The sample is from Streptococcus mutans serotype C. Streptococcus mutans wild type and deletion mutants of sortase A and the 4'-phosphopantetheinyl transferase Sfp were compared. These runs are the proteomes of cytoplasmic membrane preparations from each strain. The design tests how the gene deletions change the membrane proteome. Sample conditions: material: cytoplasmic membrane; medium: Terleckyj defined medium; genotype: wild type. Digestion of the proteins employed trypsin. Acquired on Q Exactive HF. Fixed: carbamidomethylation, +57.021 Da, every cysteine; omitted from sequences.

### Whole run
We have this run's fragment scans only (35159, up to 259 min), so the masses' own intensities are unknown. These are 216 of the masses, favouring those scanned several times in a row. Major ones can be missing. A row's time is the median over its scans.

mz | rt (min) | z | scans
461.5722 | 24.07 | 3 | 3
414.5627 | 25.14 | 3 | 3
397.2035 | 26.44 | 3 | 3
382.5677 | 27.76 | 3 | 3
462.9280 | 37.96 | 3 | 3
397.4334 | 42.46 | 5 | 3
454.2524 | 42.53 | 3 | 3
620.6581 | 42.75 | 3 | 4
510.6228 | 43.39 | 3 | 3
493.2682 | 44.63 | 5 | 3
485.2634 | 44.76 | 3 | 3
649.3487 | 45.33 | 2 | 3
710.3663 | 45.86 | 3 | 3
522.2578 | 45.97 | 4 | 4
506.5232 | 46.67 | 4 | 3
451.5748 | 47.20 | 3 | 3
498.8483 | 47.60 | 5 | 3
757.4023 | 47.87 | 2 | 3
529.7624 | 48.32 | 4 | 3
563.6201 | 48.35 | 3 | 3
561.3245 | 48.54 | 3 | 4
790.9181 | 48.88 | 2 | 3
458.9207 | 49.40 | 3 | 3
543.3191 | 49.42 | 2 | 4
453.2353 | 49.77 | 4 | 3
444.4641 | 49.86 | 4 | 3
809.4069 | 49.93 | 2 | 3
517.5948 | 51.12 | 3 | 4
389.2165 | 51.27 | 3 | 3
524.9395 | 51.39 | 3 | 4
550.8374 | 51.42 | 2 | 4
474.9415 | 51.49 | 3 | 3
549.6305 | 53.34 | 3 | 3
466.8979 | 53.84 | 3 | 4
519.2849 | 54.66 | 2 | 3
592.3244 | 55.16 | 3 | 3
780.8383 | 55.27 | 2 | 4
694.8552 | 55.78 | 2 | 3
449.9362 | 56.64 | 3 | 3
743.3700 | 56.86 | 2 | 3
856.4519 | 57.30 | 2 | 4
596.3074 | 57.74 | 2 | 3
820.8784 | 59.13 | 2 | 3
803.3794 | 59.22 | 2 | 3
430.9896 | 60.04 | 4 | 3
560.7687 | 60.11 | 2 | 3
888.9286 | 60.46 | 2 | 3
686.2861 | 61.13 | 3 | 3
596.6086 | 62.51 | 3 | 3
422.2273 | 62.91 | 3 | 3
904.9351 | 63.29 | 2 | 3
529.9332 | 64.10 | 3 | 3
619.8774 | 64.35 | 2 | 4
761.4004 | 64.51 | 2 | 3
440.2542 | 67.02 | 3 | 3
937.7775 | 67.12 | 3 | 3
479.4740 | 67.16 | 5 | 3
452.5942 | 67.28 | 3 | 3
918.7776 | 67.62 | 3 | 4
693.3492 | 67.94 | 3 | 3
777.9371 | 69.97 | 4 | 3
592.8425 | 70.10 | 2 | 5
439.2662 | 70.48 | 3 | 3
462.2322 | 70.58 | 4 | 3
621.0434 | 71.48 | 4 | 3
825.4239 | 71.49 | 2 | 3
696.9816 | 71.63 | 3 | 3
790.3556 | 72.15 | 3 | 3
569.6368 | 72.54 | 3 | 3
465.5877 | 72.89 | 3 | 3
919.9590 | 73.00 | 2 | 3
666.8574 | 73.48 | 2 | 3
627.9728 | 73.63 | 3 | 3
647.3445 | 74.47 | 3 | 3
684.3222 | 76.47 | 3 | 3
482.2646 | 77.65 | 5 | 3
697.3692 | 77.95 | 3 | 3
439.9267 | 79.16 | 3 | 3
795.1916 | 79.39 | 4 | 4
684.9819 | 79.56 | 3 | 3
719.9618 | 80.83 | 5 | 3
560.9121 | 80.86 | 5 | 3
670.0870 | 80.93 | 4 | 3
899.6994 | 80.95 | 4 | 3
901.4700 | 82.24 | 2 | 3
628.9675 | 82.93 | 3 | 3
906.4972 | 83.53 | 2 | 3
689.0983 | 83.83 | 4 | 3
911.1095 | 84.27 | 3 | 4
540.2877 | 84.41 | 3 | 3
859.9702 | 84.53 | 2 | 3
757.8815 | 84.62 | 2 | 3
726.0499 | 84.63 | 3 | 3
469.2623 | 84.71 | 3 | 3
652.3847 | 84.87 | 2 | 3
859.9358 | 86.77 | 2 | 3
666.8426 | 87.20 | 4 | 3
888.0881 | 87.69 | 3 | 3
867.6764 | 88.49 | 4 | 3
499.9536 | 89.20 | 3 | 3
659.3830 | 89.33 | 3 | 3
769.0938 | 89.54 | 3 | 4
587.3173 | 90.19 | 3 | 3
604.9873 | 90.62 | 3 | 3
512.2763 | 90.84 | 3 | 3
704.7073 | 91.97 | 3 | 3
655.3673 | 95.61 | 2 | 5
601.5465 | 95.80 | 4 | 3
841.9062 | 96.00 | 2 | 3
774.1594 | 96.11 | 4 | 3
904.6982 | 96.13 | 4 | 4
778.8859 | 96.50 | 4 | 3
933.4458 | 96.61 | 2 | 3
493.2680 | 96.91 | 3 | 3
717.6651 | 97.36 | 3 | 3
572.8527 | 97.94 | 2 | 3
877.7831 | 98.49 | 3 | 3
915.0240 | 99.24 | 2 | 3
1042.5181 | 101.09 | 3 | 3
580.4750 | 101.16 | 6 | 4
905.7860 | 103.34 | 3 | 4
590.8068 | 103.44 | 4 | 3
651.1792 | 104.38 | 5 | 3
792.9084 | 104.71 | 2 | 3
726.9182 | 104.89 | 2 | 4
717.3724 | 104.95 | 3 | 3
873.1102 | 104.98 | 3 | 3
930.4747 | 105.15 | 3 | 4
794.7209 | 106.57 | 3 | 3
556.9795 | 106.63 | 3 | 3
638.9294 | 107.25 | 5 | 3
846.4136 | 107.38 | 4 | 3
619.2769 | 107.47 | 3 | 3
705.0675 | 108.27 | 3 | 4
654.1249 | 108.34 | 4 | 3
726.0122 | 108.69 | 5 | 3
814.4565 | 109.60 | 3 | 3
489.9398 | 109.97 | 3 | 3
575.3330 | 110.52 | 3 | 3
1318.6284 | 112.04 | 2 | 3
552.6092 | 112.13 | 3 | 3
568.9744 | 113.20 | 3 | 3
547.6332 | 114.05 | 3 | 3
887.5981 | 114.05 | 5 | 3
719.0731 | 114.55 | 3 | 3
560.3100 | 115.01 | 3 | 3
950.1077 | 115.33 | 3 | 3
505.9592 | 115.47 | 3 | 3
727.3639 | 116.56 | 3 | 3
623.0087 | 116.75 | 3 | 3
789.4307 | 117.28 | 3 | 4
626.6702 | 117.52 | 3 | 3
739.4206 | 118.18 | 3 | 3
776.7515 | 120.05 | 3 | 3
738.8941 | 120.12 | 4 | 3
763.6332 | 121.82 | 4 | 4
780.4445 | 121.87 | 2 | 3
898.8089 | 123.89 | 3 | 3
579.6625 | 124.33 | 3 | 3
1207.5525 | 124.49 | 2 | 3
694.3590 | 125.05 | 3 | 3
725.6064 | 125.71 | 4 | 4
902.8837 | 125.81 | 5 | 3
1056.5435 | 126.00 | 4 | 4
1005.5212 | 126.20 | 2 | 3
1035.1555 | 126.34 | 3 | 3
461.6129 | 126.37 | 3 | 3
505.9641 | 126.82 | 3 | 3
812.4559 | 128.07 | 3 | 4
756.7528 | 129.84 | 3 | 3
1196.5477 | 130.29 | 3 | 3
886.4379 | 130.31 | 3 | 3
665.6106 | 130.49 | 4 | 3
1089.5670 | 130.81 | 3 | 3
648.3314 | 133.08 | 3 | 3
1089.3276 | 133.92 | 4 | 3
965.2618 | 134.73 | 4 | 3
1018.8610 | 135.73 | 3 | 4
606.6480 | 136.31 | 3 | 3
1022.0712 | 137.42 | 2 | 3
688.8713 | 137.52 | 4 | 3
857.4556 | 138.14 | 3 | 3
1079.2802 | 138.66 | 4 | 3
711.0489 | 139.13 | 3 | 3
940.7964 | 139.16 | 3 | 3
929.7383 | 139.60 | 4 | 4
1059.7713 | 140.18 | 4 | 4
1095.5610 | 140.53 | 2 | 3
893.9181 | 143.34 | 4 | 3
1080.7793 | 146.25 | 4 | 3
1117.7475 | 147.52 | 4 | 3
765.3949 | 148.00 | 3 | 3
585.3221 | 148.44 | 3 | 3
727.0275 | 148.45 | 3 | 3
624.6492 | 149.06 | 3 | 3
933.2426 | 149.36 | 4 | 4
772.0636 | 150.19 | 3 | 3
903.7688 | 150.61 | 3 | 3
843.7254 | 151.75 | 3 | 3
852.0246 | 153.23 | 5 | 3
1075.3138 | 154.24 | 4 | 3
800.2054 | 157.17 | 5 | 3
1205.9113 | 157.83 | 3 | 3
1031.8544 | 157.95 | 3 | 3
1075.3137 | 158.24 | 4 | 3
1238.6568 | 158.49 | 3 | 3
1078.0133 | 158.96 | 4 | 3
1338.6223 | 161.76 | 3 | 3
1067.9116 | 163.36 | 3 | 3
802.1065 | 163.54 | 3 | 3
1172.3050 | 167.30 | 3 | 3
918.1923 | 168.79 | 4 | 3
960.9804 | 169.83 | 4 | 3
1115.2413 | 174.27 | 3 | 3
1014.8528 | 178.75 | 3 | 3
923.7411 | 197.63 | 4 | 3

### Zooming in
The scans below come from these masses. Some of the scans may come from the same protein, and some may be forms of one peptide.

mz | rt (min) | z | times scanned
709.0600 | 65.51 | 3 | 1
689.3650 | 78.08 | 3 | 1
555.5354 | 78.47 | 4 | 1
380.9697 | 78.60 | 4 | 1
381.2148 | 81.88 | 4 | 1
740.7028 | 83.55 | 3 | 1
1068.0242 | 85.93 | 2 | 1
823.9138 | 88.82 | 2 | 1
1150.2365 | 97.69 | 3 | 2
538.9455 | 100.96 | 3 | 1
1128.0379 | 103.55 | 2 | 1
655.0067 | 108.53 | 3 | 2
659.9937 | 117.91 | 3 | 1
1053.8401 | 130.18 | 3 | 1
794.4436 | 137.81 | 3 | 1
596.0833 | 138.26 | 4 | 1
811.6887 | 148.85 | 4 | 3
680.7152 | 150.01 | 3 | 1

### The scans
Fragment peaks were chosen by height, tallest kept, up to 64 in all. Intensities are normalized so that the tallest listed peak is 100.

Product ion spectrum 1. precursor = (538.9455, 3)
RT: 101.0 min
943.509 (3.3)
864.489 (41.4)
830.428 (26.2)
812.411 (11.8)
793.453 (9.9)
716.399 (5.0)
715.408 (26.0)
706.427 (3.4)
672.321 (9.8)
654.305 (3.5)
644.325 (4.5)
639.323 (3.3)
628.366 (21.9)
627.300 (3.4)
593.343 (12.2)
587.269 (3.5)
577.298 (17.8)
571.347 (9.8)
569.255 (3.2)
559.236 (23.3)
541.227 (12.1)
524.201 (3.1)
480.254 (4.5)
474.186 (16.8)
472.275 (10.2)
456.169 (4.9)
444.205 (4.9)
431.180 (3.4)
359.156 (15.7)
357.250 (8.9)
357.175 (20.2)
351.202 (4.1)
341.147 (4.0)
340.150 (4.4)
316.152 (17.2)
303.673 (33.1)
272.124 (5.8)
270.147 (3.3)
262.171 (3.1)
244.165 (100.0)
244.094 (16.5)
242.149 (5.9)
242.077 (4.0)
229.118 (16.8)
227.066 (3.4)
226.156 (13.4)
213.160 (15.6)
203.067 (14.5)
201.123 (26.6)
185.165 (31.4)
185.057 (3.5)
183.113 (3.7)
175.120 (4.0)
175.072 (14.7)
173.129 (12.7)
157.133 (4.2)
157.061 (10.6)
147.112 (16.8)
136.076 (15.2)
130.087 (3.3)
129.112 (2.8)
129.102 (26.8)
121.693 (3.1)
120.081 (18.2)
Fragment annotation: 147.112 y1 +K; 244.165 y2 +P; 357.250 y3 +I; 472.275 y4 +D; 571.347 y5 +V; 628.366 y6 +G; 715.408 y7 +S; 830.428 y8 +D; 943.509 y9 +L; 203.067 b2 +SD; 316.152 b3 +I; 444.205 b4 +Q; 559.236 b5 +D; 672.321 b6 +L; 129.102 y1-H2O; 130.087 y1-NH3; 226.156 y2-H2O; 812.411 y8-H2O; 185.057 b2-H2O; 541.227 b5-H2O; 654.305 b6-H2O; 175.072 a2; 644.325 a6; 201.123 int. DI-CO; 229.118 int. DI; 242.149 int. IQ; 244.094 int. QD; 272.124 int. GVD; 357.175 int. DIQ; 359.156 int. DSGV
Call: SDIQDLLDSGVDIPK
Match confidence: 99%
Could also be: none

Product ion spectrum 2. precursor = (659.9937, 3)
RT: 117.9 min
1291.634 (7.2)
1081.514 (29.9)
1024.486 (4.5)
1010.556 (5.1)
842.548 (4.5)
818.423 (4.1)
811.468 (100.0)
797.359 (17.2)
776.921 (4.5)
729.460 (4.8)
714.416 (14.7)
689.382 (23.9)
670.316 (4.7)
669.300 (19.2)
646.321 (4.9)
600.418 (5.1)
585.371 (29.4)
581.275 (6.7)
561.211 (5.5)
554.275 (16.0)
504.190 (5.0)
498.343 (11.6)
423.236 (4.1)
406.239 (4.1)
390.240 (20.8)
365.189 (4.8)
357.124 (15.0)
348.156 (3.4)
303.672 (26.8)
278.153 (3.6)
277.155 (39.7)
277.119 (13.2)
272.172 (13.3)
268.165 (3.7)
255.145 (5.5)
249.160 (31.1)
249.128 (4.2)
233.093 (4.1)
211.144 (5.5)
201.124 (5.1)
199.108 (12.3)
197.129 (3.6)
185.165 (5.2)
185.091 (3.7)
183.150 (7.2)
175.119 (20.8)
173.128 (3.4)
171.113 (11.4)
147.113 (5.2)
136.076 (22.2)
Fragment annotation: 175.119 y1 +R; 272.172 y2 +P; 498.343 y4 +LL; 585.371 y5 +S; 714.416 y6 +E; 811.468 y7 +P; 406.239 y7++; 1010.556 y9 +AQ; 255.145 y2-NH3; 357.124 b3-H2O; 504.190 b4-H2O; 561.211 b5-H2O; 233.093 a2; 348.156 int. FEA
Call: EMNFGIFEAQPESLLPR
Match confidence: 90%
Could also be: none
Likely interfering peptide: LYLVPTPIGNLQDMTFR/3 at m/z 660.02, with 277.155 b2; 390.240 b3; 423.236 y3; 554.275 y4; 669.300 y5; 797.359 y6; 1024.486 y8; 1081.514 y9

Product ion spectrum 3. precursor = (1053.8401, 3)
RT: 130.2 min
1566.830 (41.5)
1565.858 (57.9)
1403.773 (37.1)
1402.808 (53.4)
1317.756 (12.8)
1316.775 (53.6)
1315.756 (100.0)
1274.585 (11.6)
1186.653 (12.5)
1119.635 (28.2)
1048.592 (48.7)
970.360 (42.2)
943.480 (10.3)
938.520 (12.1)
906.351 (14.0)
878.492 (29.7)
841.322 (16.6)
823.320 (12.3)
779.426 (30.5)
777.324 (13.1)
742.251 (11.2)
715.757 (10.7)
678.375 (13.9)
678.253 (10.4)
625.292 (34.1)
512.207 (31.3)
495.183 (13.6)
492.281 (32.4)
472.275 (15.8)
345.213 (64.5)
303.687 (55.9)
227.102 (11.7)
Fragment annotation: 345.213 y3 +PTK; 492.281 y4 +F; 678.375 y6 +SV; 779.426 y7 +T; 878.492 y8 +V; 1048.592 y10 +GL; 1119.635 y11 +A; 1315.756 y13 +PV; 1402.808 y14 +S; 1565.858 y15 +Y; 742.251 b7; 841.322 b8 +V; 970.360 b9 +E; 678.253 b7-CH4SO; 777.324 b8-CH4SO; 823.320 b8-H2O; 227.102 int. EP; 512.207 int. PENGN; 625.292 int. PENGNI
Call: M(ox)M(ox)GDGFAVEPENGNIYSPVAGLVTSVFPTK
Match confidence: 90%
Could also be: none

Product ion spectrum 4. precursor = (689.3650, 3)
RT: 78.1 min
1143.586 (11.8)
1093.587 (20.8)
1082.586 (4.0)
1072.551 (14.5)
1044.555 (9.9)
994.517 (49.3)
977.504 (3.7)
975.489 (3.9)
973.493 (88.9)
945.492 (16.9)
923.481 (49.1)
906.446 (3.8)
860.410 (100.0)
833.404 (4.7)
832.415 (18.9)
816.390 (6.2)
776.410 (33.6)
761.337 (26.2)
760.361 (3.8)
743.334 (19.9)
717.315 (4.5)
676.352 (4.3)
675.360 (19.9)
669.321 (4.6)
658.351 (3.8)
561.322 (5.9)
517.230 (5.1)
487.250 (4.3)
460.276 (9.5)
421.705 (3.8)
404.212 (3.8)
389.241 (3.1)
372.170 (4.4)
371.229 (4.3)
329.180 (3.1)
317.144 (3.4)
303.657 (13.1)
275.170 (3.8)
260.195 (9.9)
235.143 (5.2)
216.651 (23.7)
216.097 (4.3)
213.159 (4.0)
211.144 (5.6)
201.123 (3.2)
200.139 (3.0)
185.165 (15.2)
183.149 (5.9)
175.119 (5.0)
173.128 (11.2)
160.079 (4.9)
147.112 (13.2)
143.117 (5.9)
Fragment annotation: 147.112 y1 +K; 260.195 y2 +L; 389.241 y3 +E; 460.276 y4 +A; 561.322 y5 +T; 675.360 y6 +N; 776.410 y7 +T; 923.481 y8 +F; 994.517 y9 +A; 1093.587 y10 +V; 761.337 b7; 860.410 b8 +V; 973.493 b9 +I; 487.250 b9++; 1072.551 b10 +V; 1143.586 b11 +A; 371.229 y3-H2O; 329.180 y6-H2O++; 906.446 y8-NH3; 977.504 y9-NH3; 945.492 y17-H2O++; 743.334 b7-H2O; 372.170 b7-H2O++; 421.705 b8-H2O++; 832.415 a8; 173.128 int. TV-CO; 185.165 int. VI-CO; 201.123 int. TV; 213.159 int. VI; 216.097 int. TN; 317.144 int. TNT
Call: SADRETTVIVAFTNTAELK
Match confidence: 99%
Could also be: none

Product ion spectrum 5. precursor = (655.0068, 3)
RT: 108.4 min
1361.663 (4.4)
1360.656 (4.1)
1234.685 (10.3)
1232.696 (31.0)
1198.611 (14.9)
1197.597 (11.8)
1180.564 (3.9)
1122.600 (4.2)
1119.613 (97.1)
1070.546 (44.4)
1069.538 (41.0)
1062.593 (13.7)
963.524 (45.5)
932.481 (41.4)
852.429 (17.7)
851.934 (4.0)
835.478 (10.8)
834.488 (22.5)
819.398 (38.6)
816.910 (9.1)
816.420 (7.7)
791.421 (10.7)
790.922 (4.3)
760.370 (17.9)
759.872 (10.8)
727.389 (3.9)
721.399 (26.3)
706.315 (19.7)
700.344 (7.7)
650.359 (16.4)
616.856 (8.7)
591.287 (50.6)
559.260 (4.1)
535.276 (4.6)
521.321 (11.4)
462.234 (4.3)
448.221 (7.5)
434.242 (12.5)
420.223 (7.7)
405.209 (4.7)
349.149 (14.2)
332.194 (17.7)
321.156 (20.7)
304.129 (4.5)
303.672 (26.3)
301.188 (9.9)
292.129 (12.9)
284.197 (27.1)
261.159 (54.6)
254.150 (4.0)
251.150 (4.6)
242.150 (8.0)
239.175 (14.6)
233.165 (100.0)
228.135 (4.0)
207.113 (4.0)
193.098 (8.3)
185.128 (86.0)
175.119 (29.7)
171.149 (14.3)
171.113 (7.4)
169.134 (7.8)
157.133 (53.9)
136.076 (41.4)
Fragment annotation: 175.119 y1 +R; 405.209 y3 +TE; 591.287 y4 +W; 706.315 y5 +D; 819.398 y6 +L; 932.481 y7 +L; 1069.538 y8 +H; 535.276 y8++; 1197.597 y9 +Q; 1360.656 y10 +Y; 759.872 y12++ +GT; 816.420 y13++ +L; 851.934 y14++ +A; 261.159 b2 +FL; 332.194 b3 +A; 1180.564 y9-NH3; 233.165 a2; 242.150 int. ALG; 136.076 Imm-Y; 760.370 y12++ iso1; 1070.546 y8 iso1; 1361.663 y10 iso1
Call: FLALGTYQHLLDWTER
Match confidence: 99%
Could also be: none
Likely interfering peptide: IAVVGAGYIGVELAEAFKR/3 at m/z 655.04, with 185.128 b2; 284.197 b3; 521.321 y4; 650.359 y5; 721.399 y6; 963.524 y8; 1062.593 y9; 1119.613 y10; 1232.696 y11

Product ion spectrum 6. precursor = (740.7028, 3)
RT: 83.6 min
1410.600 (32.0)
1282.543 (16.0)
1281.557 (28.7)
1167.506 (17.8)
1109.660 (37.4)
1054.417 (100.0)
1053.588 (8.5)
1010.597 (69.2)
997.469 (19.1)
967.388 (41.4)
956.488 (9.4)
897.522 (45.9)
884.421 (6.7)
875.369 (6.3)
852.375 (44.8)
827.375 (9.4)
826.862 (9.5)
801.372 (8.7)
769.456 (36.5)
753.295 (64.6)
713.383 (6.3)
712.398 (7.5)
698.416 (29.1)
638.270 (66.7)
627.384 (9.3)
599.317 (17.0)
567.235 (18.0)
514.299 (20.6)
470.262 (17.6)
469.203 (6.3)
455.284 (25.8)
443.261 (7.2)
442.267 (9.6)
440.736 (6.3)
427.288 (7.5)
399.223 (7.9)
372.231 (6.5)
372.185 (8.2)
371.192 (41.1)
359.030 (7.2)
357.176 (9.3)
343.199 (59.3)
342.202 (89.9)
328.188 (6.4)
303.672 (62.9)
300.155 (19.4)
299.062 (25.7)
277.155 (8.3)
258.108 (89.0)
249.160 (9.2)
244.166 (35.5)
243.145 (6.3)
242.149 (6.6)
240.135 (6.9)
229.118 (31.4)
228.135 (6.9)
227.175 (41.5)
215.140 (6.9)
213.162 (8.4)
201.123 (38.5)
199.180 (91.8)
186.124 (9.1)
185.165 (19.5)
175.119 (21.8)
Fragment annotation: 175.119 y1 +R; 567.235 y4 +CMT; 638.270 y5 +A; 753.295 y6 +D; 852.375 y7 +V; 967.388 y8 +D; 1054.417 y9 +S; 1167.506 y10 +I; 1281.557 y11 +N; 1410.600 y12 +E; 826.862 y15++ +GGK; 997.469 y18++ +N(deam)LL; 227.175 b2 +II; 342.202 b3 +N(deam); 455.284 b4 +L; 1053.588 b10; 199.180 a2; 427.288 a4; 186.124 int. GK; 201.123 int. IS; 228.135 int. NI; 229.118 int. IN(deam); 243.145 int. GGK; 357.176 int. ENI; 372.185 int. KEN; 399.223 int. N(deam)LLG
Call: IIN(deam)LLGGKENISDVDACMTR
Match confidence: 99%
Could also be: none

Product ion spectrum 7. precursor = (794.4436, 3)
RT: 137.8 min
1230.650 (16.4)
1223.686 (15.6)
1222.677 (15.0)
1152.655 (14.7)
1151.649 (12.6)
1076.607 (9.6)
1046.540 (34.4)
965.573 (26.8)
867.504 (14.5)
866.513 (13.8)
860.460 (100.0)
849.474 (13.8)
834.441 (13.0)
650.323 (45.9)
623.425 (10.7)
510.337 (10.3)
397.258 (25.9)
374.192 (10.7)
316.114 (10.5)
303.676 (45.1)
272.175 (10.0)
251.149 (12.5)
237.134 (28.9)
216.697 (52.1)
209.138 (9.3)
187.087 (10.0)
Fragment annotation: 397.258 y3 +HLK; 510.337 y4 +I; 623.425 y5 +L; 866.513 y7 +QD; 965.573 y8 +V; 1151.649 y9 +W; 1222.677 y10 +A; 237.134 b2 +HV; 650.323 b6; 374.192 b7++ +P; 860.460 b8 +L; 1046.540 b9 +W; 1230.650 b11 +LA; 849.474 y7-NH3; 209.138 a2; 251.149 int. IH; 1152.655 y9 iso1; 1223.686 y10 iso1
Call: HVLGQDPLWLAWVQDLIHLK
Match confidence: 99%
Could also be: none

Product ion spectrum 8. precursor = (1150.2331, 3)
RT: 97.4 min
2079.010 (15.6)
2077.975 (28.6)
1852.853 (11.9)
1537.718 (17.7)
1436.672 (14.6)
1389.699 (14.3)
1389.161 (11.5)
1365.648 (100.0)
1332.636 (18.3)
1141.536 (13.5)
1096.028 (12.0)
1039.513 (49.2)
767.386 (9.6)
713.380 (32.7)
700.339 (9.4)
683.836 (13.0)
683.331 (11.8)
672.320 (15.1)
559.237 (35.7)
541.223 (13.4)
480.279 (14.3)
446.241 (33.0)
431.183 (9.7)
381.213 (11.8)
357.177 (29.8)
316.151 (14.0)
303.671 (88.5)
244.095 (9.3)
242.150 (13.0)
Compared with scan 1, the neutral mass is about 1833.86 Da heavier. Recurring here: scan 1's b3, b5 and b6.
Fragment annotation: 381.213 y3 +SFK; 480.279 y4 +V; 767.386 y7 +TAD; 1365.648 y12; 683.331 y12++; 1436.672 y13 +A; 1537.718 y14 +T; 1852.853 y17 +TDV; 1039.513 y19++ +PK; 1332.636 y25++; 316.151 b3 +SDI; 559.237 b5 +QD; 672.320 b6 +L; 541.223 b5-H2O; 242.150 int. IQ; 357.177 int. DIQ; 683.836 y12++ iso1
Call: SDIQDLLDSGVDIPKTDVTAPEEDKTADVSFK
Match confidence: 90%
Could also be: none

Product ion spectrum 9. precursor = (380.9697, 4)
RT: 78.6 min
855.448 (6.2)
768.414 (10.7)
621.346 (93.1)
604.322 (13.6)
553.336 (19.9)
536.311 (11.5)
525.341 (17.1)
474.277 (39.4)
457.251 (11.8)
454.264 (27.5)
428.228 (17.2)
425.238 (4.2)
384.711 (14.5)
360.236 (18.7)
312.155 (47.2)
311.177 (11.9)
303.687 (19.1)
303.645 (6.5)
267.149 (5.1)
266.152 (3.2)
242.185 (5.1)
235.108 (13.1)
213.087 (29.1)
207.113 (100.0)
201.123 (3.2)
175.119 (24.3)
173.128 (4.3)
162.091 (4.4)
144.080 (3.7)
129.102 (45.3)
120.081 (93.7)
Fragment annotation: 175.119 y1 +R; 360.236 y3 +GK; 474.277 y4 +N; 621.346 y5 +F; 311.177 y5++; 768.414 y6 +F; 384.711 y6++; 855.448 y7 +S; 428.228 y7++; 242.185 b2 +KL; 454.264 b4 +PD; 553.336 b5 +V; 457.251 y4-NH3; 604.322 y5-NH3; 536.311 b5-NH3; 525.341 a5; 173.128 int. LS-CO; 201.123 int. LS; 207.113 int. SF-CO; 213.087 int. PD; 235.108 int. SF; 312.155 int. PDV; 425.238 int. LPDV; 120.081 Imm-F
Call: KLPDVLSFFNGKR
Match confidence: 99%
Could also be: none

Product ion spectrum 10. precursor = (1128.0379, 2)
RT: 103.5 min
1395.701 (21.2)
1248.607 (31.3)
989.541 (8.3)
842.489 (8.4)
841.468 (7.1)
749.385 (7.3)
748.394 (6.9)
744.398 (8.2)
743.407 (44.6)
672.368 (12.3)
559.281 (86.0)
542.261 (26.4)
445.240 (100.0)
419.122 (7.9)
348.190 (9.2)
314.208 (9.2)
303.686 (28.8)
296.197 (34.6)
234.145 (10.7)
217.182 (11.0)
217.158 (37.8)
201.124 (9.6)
Fragment annotation: 234.145 y2 +SK; 348.190 y3 +N; 559.281 y5 +NP; 672.368 y6 +I; 743.407 y7 +A; 842.489 y8 +V; 989.541 y9 +F; 1248.607 y12 +GSD; 1395.701 y13 +F; 201.124 b2 +IS; 314.208 b3 +I; 445.240 b4 +M; 296.197 b3-H2O; 542.261 b5-H2O; 419.122 int. MDGD
Call: ISIMDGDQFGSDFVAINPNSK
Match confidence: 99%
Could also be: none

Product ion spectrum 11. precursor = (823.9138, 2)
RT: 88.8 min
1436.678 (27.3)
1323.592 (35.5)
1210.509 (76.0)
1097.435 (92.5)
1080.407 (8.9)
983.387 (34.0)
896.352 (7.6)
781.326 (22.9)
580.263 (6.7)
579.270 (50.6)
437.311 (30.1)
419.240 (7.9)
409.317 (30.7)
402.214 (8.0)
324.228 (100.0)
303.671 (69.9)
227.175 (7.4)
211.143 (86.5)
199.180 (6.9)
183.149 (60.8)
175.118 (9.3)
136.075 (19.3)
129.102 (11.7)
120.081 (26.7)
Fragment annotation: 175.118 y1 +R; 419.240 y3 +PF; 579.270 y4 +C; 781.326 y6 +SD; 896.352 y7 +D; 983.387 y8 +S; 1097.435 y9 +N; 1210.509 y10 +I; 1323.592 y11 +L; 1436.678 y12 +L; 211.143 b2 +LP; 324.228 b3 +L; 437.311 b4 +L; 402.214 y3-NH3; 1080.407 y9-NH3; 183.149 a2; 409.317 a4; 199.180 int. LL-CO; 227.175 int. LL; 120.081 Imm-F
Call: LPLLINSDSDCPFR
Match confidence: 99%
Could also be: none

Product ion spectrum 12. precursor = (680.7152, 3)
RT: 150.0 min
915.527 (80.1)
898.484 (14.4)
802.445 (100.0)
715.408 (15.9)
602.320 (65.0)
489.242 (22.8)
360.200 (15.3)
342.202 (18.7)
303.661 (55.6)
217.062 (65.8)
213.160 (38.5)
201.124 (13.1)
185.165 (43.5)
Fragment annotation: 360.200 y3 +QGR; 489.242 y4 +E; 602.320 y5 +L; 715.408 y6 +L; 802.445 y7 +S; 915.527 y8 +L; 213.160 b2 +VL; 342.202 b3 +E; 898.484 b8; 185.165 a2; 201.124 int. SL
Call: VLEINSLENILSLLEQGR
Match confidence: 99%
Could also be: none

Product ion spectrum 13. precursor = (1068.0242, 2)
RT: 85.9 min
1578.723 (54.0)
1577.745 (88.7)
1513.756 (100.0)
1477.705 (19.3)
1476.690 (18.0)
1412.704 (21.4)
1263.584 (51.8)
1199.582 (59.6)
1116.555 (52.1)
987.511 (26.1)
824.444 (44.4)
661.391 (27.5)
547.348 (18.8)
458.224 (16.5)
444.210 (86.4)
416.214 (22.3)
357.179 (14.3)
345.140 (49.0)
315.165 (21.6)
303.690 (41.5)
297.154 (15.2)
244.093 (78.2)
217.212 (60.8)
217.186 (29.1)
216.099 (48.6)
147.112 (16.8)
Fragment annotation: nothing assigned
Call: no confident match

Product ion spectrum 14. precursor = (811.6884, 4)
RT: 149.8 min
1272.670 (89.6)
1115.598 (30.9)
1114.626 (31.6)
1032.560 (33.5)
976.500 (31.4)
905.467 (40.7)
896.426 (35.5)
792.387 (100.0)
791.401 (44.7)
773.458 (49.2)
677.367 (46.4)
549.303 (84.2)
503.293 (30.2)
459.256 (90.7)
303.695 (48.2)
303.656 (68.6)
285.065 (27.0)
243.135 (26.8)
Fragment annotation: 549.303 y5; 677.367 y7 +GA; 792.387 y8 +N(deam); 905.467 y9 +L; 976.500 y10 +A
Call: HALGLLTDDGLEVLVHVGLDTVALN(deam)GAPFSAK
Match confidence: 60%
Could also be: none

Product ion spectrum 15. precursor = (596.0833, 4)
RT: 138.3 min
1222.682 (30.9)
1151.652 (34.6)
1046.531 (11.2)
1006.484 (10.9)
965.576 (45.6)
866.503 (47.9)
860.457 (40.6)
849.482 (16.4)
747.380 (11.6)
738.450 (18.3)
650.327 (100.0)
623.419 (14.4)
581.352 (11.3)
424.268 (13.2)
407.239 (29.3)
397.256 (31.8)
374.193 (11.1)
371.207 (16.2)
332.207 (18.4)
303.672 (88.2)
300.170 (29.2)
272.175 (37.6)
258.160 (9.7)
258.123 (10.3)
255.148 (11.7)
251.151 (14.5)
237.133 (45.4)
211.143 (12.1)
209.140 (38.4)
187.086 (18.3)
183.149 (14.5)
Same neutral mass as scan 7, at another charge and at about the same time. Shared peaks include scan 7's b8, b9, y3, y5, y7, y8, y9 and y10.
Fragment annotation: 397.256 y3 +HLK; 623.419 y5 +LI; 738.450 y6 +D; 866.503 y7 +Q; 965.576 y8 +V; 1151.652 y9 +W; 1222.682 y10 +A; 237.133 b2 +HV; 407.239 b4 +LG; 650.327 b6 +QD; 747.380 b7 +P; 374.193 b7++; 860.457 b8 +L; 1046.531 b9 +W; 849.482 y7-NH3; 332.207 b3-H2O; 209.140 a2; 183.149 int. PL-CO; 211.143 int. PL; 251.151 int. IH; 258.123 int. AW; 272.175 int. LW-CO; 300.170 int. LW; 371.207 int. WLA
Call: HVLGQDPLWLAWVQDLIHLK
Match confidence: 99%
Could also be: none

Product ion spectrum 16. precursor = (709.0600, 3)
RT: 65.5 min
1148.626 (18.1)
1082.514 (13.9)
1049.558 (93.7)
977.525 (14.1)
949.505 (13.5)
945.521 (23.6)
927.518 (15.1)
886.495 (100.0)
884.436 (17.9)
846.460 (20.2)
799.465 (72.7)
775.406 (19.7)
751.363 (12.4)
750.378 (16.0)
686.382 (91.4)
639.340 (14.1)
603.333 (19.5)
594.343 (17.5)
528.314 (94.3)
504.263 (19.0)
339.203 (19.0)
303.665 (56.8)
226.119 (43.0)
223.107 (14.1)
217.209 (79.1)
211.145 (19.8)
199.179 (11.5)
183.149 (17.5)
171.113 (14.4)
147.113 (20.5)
Fragment annotation: 147.113 y1 +K; 528.314 y5; 686.382 y7 +GT; 799.465 y8 +L; 886.495 y9 +S; 1049.558 y10 +Y; 1148.626 y11 +V; 211.145 b2 +LP; 339.203 b3 +Q; 639.340 b6 +GDK; 977.525 b9 +PLQ; 949.505 y18-NH3++; 183.149 a2; 171.113 int. LG; 226.119 int. PQ
Call: LPQGDKPLQVYSLGTPNGLK
Match confidence: 99%
Could also be: none

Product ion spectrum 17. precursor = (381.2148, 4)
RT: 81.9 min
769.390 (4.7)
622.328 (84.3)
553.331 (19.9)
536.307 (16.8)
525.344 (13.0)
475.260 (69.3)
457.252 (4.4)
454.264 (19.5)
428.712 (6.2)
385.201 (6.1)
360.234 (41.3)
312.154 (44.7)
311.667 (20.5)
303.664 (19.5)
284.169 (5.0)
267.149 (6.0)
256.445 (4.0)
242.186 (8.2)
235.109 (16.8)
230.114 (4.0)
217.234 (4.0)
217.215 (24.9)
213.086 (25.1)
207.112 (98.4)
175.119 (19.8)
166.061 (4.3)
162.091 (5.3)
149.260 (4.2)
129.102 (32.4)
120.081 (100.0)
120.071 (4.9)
Relative to scan 9, the neutral mass is about 0.98 Da heavier. The peaks in common include that scan's b2, b4, b5, y1 and y3. Moved by the same mass, divided by the ion's charge: that scan's y4 to 475.260, y5 to 622.328, y5++ to 311.667, y6 to 769.390, y6++ to 385.201.
Fragment annotation: 175.119 y1 +R; 360.234 y3 +GK; 475.260 y4 +N(deam); 622.328 y5 +F; 311.667 y5++; 769.390 y6 +F; 385.201 y6++; 242.186 b2 +KL; 454.264 b4 +PD; 553.331 b5 +V; 457.252 y4-H2O; 536.307 b5-NH3; 213.086 int. PD; 312.154 int. PDV; 120.081 Imm-F
Call: KLPDVLSFFN(deam)GKR
Match confidence: 99%
Could also be: none

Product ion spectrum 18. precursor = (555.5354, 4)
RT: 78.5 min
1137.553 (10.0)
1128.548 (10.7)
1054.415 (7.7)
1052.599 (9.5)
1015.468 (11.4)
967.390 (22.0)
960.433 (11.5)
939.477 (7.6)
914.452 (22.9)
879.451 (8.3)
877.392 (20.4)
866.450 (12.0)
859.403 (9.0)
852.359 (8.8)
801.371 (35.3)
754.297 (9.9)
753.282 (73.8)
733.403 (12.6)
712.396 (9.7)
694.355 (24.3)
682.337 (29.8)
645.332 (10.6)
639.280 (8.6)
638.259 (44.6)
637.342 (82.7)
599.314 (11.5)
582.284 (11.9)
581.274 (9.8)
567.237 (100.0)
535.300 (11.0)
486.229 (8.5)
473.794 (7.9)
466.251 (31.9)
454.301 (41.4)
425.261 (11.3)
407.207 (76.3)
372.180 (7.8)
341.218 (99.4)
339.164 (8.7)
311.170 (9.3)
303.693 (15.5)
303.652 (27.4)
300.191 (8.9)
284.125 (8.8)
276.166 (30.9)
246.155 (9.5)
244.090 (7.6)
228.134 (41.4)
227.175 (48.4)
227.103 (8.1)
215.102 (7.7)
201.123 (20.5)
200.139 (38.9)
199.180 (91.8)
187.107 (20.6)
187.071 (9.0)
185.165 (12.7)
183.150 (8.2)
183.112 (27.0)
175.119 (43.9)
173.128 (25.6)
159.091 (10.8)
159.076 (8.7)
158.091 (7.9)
Against scan 6, the neutral mass is about 0.97 Da lighter. The peaks in common include scan 6's b2, y1, y4, y7, y8 and y9. Moved by the same mass: that scan's b4 to 454.301, b10 to 1052.599.
Fragment annotation: 175.119 y1 +R; 276.166 y2 +T; 407.207 y3 +M; 567.237 y4 +C; 284.125 y4++; 852.359 y7 +VDA; 967.390 y8 +D; 1054.415 y9 +S; 227.175 b2 +II; 341.218 b3 +N; 454.301 b4 +L; 1052.599 b10; 158.091 y1-NH3; 199.180 a2; 228.134 int. LGG
Call: IINLLGGKENISDVDACMTR
Match confidence: 99%
Could also be: none

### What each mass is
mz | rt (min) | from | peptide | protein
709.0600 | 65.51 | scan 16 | LPQGDKPLQVYSLGTPNGLK | SMU_1296
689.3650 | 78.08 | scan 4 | SADRETTVIVAFTNTAELK | PTS transporter subunit EIIC (A0AAX1K1K8)
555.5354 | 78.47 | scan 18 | IINLLGGKENISDVDACMTR | PTS transporter subunit EIIC (A0AAX1K1K8)
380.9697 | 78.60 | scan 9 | KLPDVLSFFNGKR | PTS transporter subunit EIIC (A0AAX1K1K8)
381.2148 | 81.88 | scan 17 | KLPDVLSFFN(deam)GKR | PTS transporter subunit EIIC (A0AAX1K1K8)
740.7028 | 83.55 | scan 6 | IIN(deam)LLGGKENISDVDACMTR | PTS transporter subunit EIIC (A0AAX1K1K8)
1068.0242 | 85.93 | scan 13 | unlabelled | -
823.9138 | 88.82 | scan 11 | LPLLINSDSDCPFR | LysR family transcriptional regulator (A0AAX1K117)
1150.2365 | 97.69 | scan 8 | SDIQDLLDSGVDIPKTDVTAPEEDKTADVSFK | a variant or close relative of PTS transporter subunit EIIC (A0AAX1K1K8)
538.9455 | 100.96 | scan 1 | SDIQDLLDSGVDIPK | PTS transporter subunit EIIC (A0AAX1K1K8)
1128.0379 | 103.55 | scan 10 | ISIMDGDQFGSDFVAINPNSK | SMU_1296
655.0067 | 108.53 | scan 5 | FLALGTYQHLLDWTER | SMU_1296
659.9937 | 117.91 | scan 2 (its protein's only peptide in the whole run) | EMNFGIFEAQPESLLPR | Histidine phosphatase family protein (A0AAX1K3P8) (rests on one peptide)
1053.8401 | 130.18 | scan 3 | M(ox)M(ox)GDGFAVEPENGNIYSPVAGLVTSVFPTK | PTS transporter subunit EIIC (A0AAX1K1K8)
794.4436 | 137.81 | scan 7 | HVLGQDPLWLAWVQDLIHLK | PTS transporter subunit EIIC (A0AAX1K1K8)
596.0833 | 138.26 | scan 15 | HVLGQDPLWLAWVQDLIHLK | PTS transporter subunit EIIC (A0AAX1K1K8)
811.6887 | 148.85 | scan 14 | HALGLLTDDGLEVLVHVGLDTVALN(deam)GAPFSAK (uncertain) | PTS transporter subunit EIIC (A0AAX1K1K8), if the peptide is right
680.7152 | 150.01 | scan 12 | VLEINSLENILSLLEQGR | LysR family transcriptional regulator (A0AAX1K117)

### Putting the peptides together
- Scans 1, 3, 4, 6, 7, 8, 9, 15, 17 and 18: 7 peptides of PTS transporter subunit EIIC (IGS65_007030, A0AAX1K1K8) or of its close relatives. Scan 14 may belong here too.
- Scans 5, 10 and 16: 3 peptides of Uncharacterized GST-like protein SMU_1296 (SMU_1296, Q8DTN7). These scans cover residues 36-55, 78-98 and 229-244 of its 263 residues.
- Scans 11 and 12: 2 peptides of LysR family transcriptional regulator (IGS65_006380, A0AAX1K117). These scans cover residues 168-181 and 194-211 of its 246 residues.